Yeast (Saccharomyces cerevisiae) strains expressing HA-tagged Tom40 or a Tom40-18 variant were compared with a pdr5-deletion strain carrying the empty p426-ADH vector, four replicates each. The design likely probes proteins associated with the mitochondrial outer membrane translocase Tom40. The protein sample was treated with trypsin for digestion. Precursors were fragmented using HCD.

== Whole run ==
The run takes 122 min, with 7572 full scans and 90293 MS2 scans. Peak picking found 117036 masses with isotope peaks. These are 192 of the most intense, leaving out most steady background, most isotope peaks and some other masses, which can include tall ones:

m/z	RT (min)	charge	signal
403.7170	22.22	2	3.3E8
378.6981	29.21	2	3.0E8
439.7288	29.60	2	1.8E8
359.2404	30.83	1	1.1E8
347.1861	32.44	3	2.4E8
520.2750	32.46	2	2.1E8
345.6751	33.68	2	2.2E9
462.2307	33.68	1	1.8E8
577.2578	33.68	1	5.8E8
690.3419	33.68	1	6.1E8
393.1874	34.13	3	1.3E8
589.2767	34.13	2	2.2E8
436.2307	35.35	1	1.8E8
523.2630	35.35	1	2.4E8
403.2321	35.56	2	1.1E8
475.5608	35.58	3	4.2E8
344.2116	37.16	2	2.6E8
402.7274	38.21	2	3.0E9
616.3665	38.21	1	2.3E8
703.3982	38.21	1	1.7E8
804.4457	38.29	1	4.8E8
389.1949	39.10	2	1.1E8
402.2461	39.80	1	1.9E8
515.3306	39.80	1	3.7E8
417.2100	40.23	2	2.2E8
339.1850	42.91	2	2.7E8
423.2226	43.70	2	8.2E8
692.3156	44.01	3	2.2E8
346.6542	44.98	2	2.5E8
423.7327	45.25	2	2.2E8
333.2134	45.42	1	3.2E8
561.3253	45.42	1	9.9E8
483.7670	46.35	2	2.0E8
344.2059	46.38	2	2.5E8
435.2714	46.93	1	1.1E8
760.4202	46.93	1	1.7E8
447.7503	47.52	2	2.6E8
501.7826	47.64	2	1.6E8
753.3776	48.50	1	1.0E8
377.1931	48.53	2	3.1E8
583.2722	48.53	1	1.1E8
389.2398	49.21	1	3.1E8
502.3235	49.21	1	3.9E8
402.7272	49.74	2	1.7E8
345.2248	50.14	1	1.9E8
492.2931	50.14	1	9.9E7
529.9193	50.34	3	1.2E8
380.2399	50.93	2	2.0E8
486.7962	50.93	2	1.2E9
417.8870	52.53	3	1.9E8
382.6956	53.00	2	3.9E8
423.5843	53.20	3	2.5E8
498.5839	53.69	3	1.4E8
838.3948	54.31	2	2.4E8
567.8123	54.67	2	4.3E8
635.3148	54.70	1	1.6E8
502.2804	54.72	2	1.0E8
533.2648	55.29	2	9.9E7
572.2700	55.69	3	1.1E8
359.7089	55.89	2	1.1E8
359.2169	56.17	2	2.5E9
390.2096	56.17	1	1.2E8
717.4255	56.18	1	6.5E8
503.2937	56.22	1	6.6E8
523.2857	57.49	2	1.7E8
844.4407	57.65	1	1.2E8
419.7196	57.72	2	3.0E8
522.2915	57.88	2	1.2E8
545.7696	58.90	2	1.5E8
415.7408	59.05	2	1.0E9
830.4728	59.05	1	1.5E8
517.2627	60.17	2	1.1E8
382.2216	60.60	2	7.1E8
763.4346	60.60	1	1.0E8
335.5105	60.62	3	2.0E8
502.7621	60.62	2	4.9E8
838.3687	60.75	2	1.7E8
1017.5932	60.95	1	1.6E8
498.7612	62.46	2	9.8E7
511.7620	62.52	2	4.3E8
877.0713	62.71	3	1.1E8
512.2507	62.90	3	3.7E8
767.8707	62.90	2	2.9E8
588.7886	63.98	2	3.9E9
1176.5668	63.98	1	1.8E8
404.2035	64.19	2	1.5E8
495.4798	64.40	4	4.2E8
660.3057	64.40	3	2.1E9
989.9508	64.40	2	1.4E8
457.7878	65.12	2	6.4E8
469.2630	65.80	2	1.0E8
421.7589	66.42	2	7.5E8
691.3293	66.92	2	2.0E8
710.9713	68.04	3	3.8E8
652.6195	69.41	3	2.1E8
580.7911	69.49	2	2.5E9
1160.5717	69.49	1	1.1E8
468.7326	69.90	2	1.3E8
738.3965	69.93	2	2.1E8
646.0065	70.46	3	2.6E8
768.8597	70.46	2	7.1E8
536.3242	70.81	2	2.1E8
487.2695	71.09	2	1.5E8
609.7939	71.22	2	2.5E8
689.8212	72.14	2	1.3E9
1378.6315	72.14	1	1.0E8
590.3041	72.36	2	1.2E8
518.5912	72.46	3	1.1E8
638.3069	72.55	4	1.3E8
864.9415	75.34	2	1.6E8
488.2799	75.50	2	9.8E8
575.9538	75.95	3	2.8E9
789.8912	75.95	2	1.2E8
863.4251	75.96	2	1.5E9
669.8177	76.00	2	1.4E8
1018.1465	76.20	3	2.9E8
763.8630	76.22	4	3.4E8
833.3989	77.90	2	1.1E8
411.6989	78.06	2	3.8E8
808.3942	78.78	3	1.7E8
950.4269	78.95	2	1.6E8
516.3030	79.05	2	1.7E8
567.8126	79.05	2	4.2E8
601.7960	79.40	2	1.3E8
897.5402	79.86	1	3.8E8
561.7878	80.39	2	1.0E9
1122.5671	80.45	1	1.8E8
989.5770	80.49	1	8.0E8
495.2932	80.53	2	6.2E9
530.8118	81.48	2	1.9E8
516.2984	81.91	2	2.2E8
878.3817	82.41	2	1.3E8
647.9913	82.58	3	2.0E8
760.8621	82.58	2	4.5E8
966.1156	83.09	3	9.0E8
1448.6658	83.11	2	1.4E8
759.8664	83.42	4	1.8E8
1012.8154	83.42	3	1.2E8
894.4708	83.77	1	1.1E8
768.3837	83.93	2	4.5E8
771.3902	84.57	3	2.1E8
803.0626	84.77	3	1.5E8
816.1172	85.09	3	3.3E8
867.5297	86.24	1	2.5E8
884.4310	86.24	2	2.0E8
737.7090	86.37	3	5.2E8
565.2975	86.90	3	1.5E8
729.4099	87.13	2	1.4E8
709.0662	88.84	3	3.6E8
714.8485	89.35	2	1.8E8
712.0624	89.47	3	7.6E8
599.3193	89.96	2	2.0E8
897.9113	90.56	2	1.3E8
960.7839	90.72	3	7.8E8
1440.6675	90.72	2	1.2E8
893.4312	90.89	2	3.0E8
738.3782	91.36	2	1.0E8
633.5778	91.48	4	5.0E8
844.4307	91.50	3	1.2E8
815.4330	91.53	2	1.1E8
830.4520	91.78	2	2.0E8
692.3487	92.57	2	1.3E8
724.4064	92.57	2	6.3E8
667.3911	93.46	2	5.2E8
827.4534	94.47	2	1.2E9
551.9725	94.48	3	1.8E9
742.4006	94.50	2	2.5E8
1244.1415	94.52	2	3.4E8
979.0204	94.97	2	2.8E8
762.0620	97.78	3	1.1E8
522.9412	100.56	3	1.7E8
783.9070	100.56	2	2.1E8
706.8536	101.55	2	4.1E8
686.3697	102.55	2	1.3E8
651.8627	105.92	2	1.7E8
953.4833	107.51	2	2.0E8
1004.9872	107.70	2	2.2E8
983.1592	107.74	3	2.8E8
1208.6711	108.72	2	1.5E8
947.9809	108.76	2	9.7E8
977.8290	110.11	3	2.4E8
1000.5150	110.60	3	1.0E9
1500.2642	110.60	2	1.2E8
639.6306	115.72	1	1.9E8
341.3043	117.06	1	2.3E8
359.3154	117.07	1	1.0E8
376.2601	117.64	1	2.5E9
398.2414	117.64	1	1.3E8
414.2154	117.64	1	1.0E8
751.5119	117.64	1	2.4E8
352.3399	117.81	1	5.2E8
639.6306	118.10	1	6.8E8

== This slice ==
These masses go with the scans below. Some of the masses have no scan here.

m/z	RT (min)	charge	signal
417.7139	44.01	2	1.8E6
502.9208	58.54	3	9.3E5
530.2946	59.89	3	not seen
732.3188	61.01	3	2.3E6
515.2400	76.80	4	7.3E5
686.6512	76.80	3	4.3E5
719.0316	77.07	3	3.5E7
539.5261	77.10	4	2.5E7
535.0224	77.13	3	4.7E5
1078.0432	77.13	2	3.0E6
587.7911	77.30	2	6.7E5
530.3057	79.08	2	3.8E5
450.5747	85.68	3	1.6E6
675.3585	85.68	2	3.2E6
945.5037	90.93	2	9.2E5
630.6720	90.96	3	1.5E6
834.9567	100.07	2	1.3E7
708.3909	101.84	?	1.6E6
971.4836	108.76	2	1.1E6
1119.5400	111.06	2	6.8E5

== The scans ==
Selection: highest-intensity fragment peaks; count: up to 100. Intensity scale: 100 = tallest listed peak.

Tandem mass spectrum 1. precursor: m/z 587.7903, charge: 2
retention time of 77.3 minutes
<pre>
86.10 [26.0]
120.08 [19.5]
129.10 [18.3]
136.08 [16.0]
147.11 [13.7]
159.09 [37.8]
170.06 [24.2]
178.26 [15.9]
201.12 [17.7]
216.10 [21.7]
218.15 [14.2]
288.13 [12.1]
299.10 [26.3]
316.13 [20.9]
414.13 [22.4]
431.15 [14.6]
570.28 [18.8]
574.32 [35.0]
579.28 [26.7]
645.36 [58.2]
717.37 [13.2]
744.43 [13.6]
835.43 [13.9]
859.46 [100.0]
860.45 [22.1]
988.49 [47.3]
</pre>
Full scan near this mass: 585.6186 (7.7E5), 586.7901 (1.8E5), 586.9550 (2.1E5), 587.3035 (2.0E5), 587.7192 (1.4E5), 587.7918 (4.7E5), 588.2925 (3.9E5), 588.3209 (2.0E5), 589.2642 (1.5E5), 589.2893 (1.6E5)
Peak annotations: 86.10 immonium L/I; 147.11 y1+; 159.09 immonium W; 201.12 y2-NH3+; 218.15 y2+; 288.13 a2+; 316.13 b2+; 431.15 b3+; 574.32 y6+; 579.28 precursor-NH3++; 645.36 y7+; 744.43 y8+; 859.46 y9+; 988.49 y10+
Best hit: WEDVAGLEGAK
Estimated confidence: 0.99

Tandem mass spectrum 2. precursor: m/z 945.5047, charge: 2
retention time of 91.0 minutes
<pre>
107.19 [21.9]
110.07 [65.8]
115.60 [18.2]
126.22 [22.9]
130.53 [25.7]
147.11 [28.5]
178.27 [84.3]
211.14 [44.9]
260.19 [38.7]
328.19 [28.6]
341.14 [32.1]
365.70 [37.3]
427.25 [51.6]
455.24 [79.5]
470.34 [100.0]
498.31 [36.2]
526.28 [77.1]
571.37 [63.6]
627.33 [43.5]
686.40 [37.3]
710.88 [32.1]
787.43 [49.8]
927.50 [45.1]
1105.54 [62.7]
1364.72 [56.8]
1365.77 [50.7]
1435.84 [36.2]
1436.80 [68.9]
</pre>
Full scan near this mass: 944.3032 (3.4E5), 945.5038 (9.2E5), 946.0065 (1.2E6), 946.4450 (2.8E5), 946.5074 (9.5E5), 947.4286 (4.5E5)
Peak annotations: 110.07 immonium H; 147.11 y1+; 211.14 PL internal; 260.19 y2+; 427.25 a4+; 455.24 b4+; 470.34 y4+; 526.28 b5+; 571.37 y5+; 627.33 b6+; 686.40 y6+; 1105.54 b10+; 1364.72 y12+
Best hit: GFLHATSEYVVDTPLIK
Estimated confidence: 0.99

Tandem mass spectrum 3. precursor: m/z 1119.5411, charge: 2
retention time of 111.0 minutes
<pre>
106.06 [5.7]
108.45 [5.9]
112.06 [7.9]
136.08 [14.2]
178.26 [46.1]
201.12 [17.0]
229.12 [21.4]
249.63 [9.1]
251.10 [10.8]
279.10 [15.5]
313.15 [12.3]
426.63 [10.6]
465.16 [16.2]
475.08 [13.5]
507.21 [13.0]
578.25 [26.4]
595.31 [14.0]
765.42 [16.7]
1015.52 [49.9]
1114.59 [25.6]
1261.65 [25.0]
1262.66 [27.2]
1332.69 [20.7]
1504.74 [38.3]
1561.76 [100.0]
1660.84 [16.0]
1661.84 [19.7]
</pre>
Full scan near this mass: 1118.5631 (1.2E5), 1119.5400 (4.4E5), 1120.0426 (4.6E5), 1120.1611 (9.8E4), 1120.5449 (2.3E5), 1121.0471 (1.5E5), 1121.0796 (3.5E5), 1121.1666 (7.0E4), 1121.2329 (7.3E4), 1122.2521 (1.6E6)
Peak annotations: 136.08 immonium Y; 201.12 a2+; 229.12 b2+; 251.10 SY internal; 279.10 YD internal; 507.21 b4+; 578.25 b5+; 595.31 y5+; 765.42 y7+; 1015.52 y9+; 1114.59 y10+; 1261.65 y11+; 1262.66 y11+ isotope; 1332.69 y12+; 1504.74 y14+; 1561.76 y15+; 1660.84 y16+; 1661.84 y16+ isotope
Best hit: DLYDAVGGDAFVSYGLSVFSR
Estimated confidence: 0.99

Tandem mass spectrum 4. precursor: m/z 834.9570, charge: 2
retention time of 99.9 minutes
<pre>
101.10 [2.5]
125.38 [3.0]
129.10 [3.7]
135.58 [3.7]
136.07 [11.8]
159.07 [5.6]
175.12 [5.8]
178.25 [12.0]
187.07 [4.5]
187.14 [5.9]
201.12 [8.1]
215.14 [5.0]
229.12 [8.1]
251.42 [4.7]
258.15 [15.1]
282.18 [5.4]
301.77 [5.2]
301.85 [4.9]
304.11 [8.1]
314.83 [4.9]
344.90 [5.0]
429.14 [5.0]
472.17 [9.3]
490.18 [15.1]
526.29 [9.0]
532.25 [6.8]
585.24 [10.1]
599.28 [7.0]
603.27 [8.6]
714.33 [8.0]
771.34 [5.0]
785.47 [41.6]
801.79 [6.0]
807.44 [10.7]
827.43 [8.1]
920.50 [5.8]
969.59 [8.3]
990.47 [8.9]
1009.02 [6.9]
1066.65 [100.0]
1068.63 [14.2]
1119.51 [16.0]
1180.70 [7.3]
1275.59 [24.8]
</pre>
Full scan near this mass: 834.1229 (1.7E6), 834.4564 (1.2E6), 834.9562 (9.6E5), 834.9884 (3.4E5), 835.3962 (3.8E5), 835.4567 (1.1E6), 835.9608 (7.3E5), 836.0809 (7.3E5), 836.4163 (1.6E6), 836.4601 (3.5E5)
Peak annotations: 129.10 y1-H2O+; 159.07 a2+; 187.07 b2+; 201.12 SI internal; 229.12 DL internal; 282.18 LPA internal; 304.11 DST internal; 472.17 b5-H2O+; 490.18 b5+; 585.24 b6-H2O+; 603.27 b6+; 771.34 b8+; 785.47 y7+; 969.59 y9+; 1066.65 y10+
Best hit: ADSTDLPAIPDSIILK
Estimated confidence: 0.90

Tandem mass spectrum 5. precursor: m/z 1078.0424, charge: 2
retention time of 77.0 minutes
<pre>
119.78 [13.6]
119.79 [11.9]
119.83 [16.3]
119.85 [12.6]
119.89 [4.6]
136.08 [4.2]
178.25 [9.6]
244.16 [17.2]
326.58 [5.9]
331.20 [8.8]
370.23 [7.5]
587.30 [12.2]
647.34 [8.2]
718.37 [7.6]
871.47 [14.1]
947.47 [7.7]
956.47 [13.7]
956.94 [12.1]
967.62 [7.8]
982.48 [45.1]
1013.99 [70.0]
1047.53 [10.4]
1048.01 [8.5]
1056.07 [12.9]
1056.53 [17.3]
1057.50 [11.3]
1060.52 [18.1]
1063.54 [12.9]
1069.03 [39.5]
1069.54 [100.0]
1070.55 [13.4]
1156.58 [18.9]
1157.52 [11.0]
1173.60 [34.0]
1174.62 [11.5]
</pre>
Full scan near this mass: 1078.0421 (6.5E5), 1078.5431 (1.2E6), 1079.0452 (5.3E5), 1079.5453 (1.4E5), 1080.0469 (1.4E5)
Peak annotations: 136.08 immonium Y; 244.16 y2+; 331.20 y3+; 370.23 b3+; 587.30 b10++; 647.34 y7+; 718.37 y8+; 947.47 b18-H2O++; 956.47 b18++; 982.48 y10+; 1069.03 precursor-H2O++; 1069.54 precursor-NH3++; 1156.58 b10-NH3+; 1173.60 b10+
Best hit: GRREEIFGLDTYAAGSTSPK
Estimated confidence: 0.90

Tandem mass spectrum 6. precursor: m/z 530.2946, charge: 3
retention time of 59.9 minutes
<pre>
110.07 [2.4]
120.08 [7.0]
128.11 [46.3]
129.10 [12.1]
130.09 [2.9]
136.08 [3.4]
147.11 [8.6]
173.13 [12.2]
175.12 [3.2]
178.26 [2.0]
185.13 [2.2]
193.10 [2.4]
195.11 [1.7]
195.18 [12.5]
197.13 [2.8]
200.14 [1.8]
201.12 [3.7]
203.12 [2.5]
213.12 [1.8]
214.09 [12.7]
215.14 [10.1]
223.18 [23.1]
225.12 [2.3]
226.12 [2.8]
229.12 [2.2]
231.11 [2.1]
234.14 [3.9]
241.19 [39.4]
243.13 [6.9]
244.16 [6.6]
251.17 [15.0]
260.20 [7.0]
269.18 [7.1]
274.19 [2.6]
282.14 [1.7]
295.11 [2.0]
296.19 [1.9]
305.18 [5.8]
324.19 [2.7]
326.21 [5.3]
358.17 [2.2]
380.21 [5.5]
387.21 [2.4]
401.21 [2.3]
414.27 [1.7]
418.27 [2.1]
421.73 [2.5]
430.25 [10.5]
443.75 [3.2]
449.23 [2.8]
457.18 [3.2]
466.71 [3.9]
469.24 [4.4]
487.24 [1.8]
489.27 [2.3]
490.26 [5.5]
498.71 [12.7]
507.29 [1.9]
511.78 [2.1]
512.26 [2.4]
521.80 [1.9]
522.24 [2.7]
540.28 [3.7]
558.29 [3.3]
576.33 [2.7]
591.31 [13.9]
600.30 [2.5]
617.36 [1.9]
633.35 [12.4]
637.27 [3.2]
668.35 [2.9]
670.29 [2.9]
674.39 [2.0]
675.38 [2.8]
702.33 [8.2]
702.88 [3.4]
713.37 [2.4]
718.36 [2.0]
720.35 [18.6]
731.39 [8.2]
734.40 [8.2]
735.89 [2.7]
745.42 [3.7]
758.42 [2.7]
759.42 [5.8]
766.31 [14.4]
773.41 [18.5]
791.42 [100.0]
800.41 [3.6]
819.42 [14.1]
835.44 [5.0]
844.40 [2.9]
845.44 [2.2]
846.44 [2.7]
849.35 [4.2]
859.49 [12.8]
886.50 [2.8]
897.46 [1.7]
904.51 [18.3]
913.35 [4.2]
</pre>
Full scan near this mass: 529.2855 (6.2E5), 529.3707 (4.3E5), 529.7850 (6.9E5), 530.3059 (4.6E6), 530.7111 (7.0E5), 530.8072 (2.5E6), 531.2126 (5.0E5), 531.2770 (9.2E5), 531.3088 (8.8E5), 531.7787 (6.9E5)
Peak annotations: no ion series assigned
Best hit: unknown

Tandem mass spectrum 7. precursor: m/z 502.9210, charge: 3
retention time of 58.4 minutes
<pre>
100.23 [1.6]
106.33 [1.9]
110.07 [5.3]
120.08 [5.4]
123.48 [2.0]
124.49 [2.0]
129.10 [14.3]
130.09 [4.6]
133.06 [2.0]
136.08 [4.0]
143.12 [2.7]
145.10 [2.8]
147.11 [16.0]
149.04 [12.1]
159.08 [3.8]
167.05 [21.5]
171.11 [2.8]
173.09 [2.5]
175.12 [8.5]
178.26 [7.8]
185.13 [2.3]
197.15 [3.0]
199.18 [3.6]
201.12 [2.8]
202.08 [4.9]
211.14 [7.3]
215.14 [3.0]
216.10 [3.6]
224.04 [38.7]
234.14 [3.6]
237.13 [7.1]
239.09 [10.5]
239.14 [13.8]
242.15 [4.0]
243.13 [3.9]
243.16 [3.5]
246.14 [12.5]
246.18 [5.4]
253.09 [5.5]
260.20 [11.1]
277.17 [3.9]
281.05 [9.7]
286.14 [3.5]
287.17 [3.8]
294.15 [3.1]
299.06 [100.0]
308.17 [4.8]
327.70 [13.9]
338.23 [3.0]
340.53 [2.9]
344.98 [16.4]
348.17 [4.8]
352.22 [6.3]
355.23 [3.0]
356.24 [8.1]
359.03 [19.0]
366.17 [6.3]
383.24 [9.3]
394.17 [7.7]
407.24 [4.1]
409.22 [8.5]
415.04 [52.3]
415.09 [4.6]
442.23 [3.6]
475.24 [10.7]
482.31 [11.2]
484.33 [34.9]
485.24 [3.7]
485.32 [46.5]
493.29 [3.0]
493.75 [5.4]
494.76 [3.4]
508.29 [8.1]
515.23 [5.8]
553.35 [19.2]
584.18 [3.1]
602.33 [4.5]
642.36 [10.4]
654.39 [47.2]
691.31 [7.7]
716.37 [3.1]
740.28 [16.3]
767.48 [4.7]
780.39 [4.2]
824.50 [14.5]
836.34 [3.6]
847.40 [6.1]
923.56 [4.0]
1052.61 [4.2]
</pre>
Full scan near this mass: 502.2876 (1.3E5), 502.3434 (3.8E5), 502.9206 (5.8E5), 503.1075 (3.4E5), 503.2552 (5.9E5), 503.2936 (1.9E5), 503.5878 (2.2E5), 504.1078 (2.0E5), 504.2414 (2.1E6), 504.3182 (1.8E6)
Peak annotations: no ion series assigned
Best hit: no confident match

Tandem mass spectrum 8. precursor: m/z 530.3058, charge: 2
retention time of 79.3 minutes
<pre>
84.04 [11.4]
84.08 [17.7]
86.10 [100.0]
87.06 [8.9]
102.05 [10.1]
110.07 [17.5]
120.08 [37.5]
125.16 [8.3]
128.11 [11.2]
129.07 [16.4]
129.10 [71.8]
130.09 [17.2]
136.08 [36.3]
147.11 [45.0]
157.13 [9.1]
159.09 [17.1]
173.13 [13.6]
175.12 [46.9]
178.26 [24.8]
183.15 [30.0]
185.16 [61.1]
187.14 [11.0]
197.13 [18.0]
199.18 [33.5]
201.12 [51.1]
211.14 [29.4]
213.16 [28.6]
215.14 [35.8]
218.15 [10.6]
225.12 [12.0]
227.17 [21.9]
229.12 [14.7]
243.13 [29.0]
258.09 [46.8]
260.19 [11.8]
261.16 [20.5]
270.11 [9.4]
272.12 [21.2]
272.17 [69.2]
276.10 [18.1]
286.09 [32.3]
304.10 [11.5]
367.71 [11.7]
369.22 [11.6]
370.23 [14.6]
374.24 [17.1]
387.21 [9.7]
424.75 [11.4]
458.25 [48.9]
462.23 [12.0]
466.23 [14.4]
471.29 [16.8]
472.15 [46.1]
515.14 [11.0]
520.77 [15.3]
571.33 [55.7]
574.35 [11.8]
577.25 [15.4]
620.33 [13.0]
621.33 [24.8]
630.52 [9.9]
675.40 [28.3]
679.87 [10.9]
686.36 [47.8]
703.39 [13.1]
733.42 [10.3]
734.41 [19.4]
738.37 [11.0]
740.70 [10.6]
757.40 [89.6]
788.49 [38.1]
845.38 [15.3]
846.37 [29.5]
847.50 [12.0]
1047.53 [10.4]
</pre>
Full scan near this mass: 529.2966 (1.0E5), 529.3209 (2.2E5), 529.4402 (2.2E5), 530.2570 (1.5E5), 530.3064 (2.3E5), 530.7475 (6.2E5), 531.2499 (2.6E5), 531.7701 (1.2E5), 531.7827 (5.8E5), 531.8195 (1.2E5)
Peak annotations: 84.08 immonium K-NH3; 86.10 immonium L/I; 87.06 immonium N; 129.10 y1-H2O+; 130.09 y1-NH3+; 147.11 y1+; 261.16 y2+; 272.12 b3+; 374.24 y3+; 574.35 y5+; 675.40 y6+; 686.36 b7+; 788.49 y7+
Best hit: DGVLTVTLNK
Estimated confidence: 0.99

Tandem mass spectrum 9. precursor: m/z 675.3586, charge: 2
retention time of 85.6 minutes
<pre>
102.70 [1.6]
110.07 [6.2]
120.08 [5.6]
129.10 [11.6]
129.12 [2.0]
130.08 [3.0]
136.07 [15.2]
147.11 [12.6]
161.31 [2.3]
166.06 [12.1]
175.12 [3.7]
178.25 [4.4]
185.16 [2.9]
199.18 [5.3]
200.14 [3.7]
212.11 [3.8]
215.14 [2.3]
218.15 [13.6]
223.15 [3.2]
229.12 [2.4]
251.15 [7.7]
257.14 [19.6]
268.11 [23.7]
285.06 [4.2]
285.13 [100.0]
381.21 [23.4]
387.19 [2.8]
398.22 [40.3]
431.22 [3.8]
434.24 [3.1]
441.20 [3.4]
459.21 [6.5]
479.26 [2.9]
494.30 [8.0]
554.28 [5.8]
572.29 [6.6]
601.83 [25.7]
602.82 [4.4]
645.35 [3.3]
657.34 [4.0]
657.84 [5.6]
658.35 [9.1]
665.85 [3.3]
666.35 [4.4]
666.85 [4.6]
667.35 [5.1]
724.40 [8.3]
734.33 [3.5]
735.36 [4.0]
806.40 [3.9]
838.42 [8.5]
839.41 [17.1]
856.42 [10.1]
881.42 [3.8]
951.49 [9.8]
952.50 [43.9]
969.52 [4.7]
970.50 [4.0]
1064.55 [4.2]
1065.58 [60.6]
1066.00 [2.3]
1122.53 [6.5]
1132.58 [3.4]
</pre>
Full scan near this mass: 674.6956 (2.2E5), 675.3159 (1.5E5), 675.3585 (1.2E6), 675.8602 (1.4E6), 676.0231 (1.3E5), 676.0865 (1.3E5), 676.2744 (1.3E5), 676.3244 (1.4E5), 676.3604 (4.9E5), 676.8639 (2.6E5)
Peak annotations: 110.07 immonium H; 120.08 immonium F; 129.10 y1-H2O+; 130.08 y1-NH3+; 136.07 immonium Y; 147.11 y1+; 200.14 y2-H2O+; 218.15 y2+; 229.12 LD internal; 251.15 HL internal; 257.14 a2+; 285.13 b2+; 381.21 y3+; 398.22 b3+; 459.21 LDET internal; 479.26 HLLD internal; 494.30 y4+; 601.83 y10++; 666.35 precursor-H2O++; 666.85 precursor-NH3++; 667.35 precursor-NH3++ isotope; 724.40 y6+; 838.42 b7-H2O+; 839.41 y7+; 856.42 b7+; 951.49 b8-H2O+; 952.50 y8+; 969.52 b8+; 1065.58 y9+; 1132.58 b9+
Best hit: FHLLDETIYAK
Estimated confidence: 0.99

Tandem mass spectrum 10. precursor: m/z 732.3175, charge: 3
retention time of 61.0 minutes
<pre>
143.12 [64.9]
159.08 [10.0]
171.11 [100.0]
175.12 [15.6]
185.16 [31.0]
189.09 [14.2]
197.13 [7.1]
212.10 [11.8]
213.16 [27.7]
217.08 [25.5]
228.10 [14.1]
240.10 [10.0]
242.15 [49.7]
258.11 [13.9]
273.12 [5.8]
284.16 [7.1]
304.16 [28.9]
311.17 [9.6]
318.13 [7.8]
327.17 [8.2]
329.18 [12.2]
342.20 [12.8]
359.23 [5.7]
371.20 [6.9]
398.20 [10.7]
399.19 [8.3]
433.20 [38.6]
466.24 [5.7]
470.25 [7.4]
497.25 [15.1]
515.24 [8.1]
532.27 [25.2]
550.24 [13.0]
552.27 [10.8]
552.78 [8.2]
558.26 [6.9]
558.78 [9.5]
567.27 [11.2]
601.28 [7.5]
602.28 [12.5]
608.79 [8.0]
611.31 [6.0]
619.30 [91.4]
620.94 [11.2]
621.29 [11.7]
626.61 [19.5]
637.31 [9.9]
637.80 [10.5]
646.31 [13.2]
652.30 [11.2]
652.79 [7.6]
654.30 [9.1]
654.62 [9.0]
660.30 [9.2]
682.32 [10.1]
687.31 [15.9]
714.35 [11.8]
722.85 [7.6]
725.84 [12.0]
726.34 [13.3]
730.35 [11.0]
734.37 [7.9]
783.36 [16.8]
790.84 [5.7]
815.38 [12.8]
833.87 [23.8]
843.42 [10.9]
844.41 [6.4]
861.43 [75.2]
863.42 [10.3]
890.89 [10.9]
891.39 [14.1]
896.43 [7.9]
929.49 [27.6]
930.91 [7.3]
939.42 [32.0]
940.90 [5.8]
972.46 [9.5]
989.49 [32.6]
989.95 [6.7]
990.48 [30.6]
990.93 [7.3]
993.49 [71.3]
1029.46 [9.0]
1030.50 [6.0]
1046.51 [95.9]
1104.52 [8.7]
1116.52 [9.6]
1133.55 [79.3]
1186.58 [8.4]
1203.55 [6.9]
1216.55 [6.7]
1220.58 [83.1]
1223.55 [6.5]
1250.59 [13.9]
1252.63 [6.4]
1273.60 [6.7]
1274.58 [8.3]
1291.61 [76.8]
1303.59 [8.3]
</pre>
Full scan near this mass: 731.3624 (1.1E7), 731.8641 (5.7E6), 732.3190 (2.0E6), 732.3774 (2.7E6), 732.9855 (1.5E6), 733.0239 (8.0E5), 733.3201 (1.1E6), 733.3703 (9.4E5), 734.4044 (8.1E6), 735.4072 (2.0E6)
Peak annotations: 175.12 y1+; 189.09 a2+; 217.08 b2+; 318.13 b3+; 550.24 y4+; 608.79 y10++; 626.61 y16+++; 652.30 y11++; 660.30 y17+++; 687.31 y5+; 725.84 y12++; 726.34 y12++ isotope; 815.38 y6+; 833.87 y14++; 890.89 y15++; 891.39 y15++ isotope; 930.91 y16-NH3++; 939.42 y16++; 989.95 y17++; 1216.55 y10+; 1303.59 y11+
Best hit: SETPNSEFSSNSLQHC[+71.0371]NSR
Estimated confidence: 0.90

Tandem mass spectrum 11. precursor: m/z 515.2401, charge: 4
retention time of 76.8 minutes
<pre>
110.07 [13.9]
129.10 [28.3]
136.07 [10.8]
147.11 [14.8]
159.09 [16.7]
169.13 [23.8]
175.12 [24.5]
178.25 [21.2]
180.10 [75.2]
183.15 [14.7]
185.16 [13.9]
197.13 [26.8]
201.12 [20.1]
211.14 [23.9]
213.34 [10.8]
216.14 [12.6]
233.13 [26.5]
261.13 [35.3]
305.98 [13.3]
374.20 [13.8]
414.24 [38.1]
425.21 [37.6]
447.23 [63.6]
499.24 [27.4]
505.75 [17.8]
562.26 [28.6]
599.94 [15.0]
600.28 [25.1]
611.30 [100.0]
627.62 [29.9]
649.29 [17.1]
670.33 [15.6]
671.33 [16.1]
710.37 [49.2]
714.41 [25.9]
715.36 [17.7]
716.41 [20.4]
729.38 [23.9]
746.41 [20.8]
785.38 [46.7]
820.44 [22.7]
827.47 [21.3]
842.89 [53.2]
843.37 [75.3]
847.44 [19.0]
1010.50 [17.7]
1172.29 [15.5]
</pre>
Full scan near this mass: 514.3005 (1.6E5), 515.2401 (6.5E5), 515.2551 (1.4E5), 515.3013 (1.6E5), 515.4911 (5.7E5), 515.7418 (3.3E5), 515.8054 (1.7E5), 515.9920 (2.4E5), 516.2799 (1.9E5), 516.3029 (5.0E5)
Peak annotations: 110.07 immonium H; 136.07 immonium Y; 159.09 immonium W; 175.12 y1+; 197.13 b2-CH4SO+; 233.13 a2+; 261.13 b2+; 374.20 b3+; 425.21 y3+; 447.23 y10+++; 499.24 precursor-CH4SO++++; 505.75 y7++; 599.94 y14+++; 600.28 y14+++ isotope; 611.30 y4+; 670.33 y10++; 710.37 y5+; 847.44 y6+; 1010.50 y7+
Best hit: LM(ox)IDDDSKNYHVWSYR
Estimated confidence: 0.99

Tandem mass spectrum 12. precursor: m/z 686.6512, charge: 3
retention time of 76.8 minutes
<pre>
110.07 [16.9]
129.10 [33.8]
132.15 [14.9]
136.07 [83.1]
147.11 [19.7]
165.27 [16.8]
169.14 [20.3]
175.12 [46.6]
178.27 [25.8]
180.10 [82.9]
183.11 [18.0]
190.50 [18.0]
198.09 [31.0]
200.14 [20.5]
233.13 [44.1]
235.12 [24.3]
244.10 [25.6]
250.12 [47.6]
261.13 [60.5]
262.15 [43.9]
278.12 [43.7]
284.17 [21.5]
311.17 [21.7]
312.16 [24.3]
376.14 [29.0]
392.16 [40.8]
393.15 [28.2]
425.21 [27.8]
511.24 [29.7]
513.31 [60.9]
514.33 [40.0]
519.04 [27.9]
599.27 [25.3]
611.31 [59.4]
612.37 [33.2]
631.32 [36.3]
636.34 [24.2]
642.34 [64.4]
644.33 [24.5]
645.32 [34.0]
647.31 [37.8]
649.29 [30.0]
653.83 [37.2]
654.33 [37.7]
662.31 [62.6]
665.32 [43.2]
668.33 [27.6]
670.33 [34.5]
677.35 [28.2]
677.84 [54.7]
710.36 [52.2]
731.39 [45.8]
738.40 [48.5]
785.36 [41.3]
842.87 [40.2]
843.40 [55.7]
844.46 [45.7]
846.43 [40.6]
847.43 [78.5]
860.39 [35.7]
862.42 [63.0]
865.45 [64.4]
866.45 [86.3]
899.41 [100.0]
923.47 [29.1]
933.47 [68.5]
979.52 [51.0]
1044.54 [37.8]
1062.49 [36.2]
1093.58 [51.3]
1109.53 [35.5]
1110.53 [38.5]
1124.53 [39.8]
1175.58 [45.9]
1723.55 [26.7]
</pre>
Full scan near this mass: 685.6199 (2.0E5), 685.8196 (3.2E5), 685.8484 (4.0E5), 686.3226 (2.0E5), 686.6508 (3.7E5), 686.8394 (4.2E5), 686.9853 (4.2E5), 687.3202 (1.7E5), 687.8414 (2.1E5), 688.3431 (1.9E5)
Same neutral mass as scan 11, at another charge and at about the same time. Recurring here: that scan's b2+, y1+, y3+, y4+, y5+, y6+ and y10++.
Peak annotations: 110.07 immonium H; 136.07 immonium Y; 175.12 y1+; 233.13 a2+; 261.13 b2+; 425.21 y3+; 611.31 y4+; 665.32 precursor-CH4SO+++; 670.33 y10++; 710.36 y5+; 785.36 y12++; 842.87 y13++; 847.43 y6+; 899.41 y14++; 1124.53 y8+
Best hit: LM(ox)IDDDSKNYHVWSYR
Estimated confidence: 0.99

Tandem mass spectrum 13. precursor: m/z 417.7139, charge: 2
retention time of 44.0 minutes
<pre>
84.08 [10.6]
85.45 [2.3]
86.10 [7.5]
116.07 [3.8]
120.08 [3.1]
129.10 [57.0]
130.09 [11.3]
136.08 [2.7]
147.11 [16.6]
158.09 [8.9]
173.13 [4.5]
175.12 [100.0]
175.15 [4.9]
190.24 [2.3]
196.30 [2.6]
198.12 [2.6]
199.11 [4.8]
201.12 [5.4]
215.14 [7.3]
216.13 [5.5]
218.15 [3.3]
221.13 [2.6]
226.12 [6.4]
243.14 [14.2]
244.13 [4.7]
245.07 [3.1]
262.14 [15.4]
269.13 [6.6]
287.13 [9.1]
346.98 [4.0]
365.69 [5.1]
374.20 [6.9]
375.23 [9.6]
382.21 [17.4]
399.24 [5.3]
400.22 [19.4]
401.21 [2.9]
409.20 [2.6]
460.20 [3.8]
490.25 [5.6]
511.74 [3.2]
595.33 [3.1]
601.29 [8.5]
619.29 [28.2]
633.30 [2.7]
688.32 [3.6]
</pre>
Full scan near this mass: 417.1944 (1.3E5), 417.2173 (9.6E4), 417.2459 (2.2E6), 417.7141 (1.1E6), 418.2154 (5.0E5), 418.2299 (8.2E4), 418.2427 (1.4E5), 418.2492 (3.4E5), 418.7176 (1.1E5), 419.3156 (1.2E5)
Peak annotations: 84.08 immonium K-NH3; 86.10 immonium L/I; 129.10 y1-H2O+; 130.09 y1-NH3+; 147.11 y1+; 198.12 b2-H2O+; 199.11 b2-NH3+; 216.13 b2+; 244.13 y2-H2O+; 262.14 y2+; 365.69 y6-NH3++; 374.20 y6++; 375.23 y3+; 409.20 precursor-NH3++; 460.20 b4+; 490.25 y4+; 601.29 y5-H2O+; 619.29 y5+; 688.32 b6+
Best hit: SKEDIDK
Estimated confidence: 0.99

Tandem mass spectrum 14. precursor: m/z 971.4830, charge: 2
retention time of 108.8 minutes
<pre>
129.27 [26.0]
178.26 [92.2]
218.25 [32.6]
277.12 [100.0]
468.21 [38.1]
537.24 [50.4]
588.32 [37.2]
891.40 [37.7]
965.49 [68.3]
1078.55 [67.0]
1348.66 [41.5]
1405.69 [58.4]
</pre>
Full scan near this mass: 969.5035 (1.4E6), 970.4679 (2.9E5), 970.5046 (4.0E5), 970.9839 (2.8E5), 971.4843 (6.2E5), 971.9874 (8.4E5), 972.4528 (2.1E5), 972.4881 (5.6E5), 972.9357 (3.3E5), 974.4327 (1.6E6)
Peak annotations: 277.12 b2+; 537.24 y4+; 1078.55 y9+; 1348.66 y12+; 1405.69 y13+
Best hit: FELFGGNVISELVSC[+71.0371]EK
Estimated confidence: 0.90

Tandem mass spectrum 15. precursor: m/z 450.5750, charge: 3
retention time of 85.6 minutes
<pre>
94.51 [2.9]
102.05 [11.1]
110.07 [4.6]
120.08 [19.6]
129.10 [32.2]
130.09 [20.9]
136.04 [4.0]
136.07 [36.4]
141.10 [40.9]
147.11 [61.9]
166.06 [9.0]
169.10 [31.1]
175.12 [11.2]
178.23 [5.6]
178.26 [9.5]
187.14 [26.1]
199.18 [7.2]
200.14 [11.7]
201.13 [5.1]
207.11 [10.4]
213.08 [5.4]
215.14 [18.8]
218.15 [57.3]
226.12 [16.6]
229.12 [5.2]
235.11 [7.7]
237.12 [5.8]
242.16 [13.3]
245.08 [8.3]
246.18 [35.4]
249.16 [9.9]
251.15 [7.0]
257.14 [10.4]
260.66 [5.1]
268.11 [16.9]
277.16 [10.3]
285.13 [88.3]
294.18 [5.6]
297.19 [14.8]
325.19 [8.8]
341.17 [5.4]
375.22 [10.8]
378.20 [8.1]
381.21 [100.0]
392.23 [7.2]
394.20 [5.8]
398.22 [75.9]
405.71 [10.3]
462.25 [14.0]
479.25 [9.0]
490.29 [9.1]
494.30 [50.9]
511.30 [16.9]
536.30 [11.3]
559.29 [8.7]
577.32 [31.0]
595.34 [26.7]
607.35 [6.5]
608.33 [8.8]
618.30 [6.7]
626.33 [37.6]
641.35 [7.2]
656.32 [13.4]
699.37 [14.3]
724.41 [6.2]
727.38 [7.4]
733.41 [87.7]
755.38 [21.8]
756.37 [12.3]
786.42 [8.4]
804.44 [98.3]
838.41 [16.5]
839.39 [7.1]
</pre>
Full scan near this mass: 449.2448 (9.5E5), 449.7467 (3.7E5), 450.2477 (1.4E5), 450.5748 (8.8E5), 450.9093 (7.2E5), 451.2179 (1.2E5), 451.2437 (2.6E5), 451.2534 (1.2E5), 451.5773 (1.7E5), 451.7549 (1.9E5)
The same neutral mass as scan 9, at another charge and at about the same time. Recurring here: scan 9's b2+, b3+, y1+, y2+, y3+ and y4+.
Peak annotations: 102.05 immonium E; 110.07 immonium H; 120.08 immonium F; 129.10 y1-H2O+; 130.09 y1-NH3+; 136.07 immonium Y; 147.11 y1+; 187.14 TI-CO internal; 200.14 y2-H2O+; 201.13 y2-NH3+; 207.11 YA-CO internal; 215.14 TI internal; 218.15 y2+; 229.12 LD internal; 235.11 YA internal; 245.08 DE internal; 249.16 IY-CO internal; 251.15 HL internal; 257.14 a2+; 277.16 IY internal; 285.13 b2+; 378.20 TIY internal; 381.21 y3+; 398.22 b3+; 494.30 y4+; 511.30 b4+; 595.34 y5+; 626.33 b5+; 727.38 a6+; 755.38 b6+; 838.41 b7-H2O+
Best hit: FHLLDETIYAK
Estimated confidence: 0.99

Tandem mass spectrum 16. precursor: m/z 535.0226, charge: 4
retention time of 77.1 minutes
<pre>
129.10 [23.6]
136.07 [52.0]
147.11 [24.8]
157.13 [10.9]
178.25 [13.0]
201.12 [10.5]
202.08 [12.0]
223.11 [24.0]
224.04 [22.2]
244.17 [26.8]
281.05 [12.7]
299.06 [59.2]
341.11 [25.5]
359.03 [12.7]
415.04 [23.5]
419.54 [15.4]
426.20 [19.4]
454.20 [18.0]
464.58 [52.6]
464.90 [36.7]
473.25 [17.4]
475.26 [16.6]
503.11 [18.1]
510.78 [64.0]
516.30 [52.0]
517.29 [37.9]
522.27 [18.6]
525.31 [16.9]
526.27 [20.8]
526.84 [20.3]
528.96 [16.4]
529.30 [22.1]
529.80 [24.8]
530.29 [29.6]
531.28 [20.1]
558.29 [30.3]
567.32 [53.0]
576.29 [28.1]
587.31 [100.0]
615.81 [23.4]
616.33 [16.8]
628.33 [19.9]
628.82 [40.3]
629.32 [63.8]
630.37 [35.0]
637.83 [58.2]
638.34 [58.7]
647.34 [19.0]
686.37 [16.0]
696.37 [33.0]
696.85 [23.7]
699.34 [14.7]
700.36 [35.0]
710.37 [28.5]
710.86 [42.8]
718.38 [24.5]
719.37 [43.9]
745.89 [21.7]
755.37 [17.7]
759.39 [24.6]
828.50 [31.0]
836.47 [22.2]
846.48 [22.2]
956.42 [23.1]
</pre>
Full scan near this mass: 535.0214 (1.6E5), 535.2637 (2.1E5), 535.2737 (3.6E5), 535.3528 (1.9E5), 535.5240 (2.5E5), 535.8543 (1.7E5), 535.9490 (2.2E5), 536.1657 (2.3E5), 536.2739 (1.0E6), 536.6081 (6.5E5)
Peak annotations: 129.10 y1-H2O+; 136.07 immonium Y; 147.11 y1+; 244.17 y2+; 473.25 b8++; 529.80 b9++; 558.29 y6+; 587.31 b10++; 628.82 b11-H2O++; 629.32 y7+; 637.83 b11++; 700.36 y8+; 710.37 b12-H2O++; 710.86 b12-H2O++ isotope; 719.37 b12++; 745.89 b13-H2O++; 755.37 y15++
Best hit: GRREEIFGLDTYAAGST(-h2o)SPK
Estimated confidence: 0.30
Could also be: GRREEIFGLDTYAAGS(-h2o)TSPK (0.25); GRREEIFGLDTYAAGSTS(-h2o)PK (0.25); GRREEIFGLDT(-h2o)YAAGSTSPK (0.05); something unlisted (0.15)
The site of the modification is ambiguous.

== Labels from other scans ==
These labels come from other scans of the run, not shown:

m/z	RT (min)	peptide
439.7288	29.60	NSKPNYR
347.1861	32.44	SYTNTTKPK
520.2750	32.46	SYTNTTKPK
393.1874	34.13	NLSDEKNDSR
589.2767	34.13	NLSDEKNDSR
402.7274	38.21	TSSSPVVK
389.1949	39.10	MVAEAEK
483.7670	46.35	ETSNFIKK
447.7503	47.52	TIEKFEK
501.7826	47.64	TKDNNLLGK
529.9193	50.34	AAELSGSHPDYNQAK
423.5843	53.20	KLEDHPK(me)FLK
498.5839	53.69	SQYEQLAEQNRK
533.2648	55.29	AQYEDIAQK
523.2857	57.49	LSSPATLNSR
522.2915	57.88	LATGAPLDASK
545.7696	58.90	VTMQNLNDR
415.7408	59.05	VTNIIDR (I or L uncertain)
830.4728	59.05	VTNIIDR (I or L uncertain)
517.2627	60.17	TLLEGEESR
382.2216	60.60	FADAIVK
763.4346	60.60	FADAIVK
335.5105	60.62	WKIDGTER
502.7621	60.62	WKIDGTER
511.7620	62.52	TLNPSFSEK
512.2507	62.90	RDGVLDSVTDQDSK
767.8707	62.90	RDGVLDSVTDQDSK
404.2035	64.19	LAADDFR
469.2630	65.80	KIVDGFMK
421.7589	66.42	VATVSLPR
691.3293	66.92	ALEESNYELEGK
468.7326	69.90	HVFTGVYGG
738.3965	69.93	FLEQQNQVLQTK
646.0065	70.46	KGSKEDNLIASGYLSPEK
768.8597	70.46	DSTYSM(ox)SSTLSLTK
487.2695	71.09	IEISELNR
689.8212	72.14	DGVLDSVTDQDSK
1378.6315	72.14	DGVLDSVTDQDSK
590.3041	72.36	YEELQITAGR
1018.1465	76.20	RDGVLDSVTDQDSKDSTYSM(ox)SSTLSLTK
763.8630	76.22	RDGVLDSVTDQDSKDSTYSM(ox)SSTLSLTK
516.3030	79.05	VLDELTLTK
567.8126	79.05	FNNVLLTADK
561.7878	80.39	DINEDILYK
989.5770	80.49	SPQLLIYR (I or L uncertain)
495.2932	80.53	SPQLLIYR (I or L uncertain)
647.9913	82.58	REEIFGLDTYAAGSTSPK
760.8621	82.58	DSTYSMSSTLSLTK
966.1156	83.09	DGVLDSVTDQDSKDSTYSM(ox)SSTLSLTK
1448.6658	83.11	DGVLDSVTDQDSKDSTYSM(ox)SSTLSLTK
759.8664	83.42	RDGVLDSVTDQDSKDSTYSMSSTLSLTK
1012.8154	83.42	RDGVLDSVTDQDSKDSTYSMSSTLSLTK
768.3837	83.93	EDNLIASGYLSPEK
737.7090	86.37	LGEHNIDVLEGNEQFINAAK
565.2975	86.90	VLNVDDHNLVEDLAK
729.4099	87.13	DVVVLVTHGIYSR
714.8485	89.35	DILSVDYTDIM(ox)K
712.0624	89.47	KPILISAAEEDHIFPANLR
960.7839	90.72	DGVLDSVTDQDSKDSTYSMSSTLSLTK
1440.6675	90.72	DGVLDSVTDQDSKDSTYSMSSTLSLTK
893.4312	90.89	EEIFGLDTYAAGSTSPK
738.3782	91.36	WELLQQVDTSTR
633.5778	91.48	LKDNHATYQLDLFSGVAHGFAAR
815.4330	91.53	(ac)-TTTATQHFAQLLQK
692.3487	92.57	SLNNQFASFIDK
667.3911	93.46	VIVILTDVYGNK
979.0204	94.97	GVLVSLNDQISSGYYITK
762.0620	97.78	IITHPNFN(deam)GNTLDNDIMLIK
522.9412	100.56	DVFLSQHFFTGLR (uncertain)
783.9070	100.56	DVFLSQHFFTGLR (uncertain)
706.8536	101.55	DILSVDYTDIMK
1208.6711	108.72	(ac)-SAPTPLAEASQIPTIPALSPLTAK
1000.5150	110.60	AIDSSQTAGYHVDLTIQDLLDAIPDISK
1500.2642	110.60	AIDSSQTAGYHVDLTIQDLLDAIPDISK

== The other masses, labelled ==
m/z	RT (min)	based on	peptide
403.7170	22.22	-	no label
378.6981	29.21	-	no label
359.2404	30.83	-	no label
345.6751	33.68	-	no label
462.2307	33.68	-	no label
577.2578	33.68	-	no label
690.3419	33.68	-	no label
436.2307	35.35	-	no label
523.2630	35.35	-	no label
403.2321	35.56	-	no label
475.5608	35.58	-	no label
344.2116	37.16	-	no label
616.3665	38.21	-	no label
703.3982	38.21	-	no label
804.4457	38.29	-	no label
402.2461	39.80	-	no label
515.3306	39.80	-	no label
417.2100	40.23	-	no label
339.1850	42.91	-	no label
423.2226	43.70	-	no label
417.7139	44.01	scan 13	SKEDIDK
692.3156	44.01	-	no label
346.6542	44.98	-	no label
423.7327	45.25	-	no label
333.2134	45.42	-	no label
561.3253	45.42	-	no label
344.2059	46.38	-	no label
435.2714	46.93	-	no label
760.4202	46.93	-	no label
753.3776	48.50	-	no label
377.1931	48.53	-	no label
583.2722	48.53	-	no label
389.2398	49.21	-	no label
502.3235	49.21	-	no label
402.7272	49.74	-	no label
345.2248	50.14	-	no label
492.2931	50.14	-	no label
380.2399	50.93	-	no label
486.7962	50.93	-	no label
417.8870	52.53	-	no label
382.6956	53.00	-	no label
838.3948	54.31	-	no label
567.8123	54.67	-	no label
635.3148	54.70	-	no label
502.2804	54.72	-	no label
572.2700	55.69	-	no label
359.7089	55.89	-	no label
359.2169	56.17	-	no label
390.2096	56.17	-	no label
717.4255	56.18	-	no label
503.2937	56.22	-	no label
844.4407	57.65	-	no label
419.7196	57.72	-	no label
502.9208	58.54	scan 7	no label
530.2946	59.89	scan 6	no label
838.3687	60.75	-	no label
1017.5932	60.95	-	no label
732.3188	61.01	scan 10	SETPNSEFSSNSLQHC[+71.0371]NSR
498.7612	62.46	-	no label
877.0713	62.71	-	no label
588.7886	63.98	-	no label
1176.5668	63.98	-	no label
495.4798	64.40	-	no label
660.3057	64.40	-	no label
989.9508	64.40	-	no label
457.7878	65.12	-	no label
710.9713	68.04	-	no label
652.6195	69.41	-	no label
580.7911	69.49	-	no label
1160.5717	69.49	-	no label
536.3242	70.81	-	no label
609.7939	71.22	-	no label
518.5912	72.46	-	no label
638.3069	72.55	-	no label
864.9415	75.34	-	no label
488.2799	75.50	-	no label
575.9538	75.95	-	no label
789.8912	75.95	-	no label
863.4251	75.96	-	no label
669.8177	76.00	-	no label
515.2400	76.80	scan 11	LM(ox)IDDDSKNYHVWSYR
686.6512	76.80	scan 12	LM(ox)IDDDSKNYHVWSYR
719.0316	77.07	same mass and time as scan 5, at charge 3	GRREEIFGLDTYAAGSTSPK
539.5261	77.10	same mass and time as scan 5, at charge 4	GRREEIFGLDTYAAGSTSPK
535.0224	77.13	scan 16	GRREEIFGLDTYAAGST(-h2o)SPK (site uncertain)
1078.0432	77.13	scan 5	GRREEIFGLDTYAAGSTSPK
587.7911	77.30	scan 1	WEDVAGLEGAK
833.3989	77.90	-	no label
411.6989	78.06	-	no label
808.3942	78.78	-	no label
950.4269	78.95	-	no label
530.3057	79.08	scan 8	DGVLTVTLNK
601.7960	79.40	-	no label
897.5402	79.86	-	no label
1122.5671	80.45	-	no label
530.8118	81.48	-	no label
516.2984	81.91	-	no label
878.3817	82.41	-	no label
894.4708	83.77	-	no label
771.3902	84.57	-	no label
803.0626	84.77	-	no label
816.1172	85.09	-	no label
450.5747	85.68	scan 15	FHLLDETIYAK
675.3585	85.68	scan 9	FHLLDETIYAK
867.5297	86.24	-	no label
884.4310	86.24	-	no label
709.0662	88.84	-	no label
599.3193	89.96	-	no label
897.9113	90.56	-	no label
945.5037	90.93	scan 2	GFLHATSEYVVDTPLIK
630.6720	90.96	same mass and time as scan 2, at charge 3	GFLHATSEYVVDTPLIK
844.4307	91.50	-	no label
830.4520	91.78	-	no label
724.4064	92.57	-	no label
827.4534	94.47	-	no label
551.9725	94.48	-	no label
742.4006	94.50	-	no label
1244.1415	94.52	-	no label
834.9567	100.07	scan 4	ADSTDLPAIPDSIILK
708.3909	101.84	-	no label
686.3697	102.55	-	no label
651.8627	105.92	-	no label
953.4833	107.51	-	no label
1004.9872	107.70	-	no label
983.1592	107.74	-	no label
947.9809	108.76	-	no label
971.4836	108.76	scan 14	FELFGGNVISELVSC[+71.0371]EK
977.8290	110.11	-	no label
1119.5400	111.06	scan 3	DLYDAVGGDAFVSYGLSVFSR
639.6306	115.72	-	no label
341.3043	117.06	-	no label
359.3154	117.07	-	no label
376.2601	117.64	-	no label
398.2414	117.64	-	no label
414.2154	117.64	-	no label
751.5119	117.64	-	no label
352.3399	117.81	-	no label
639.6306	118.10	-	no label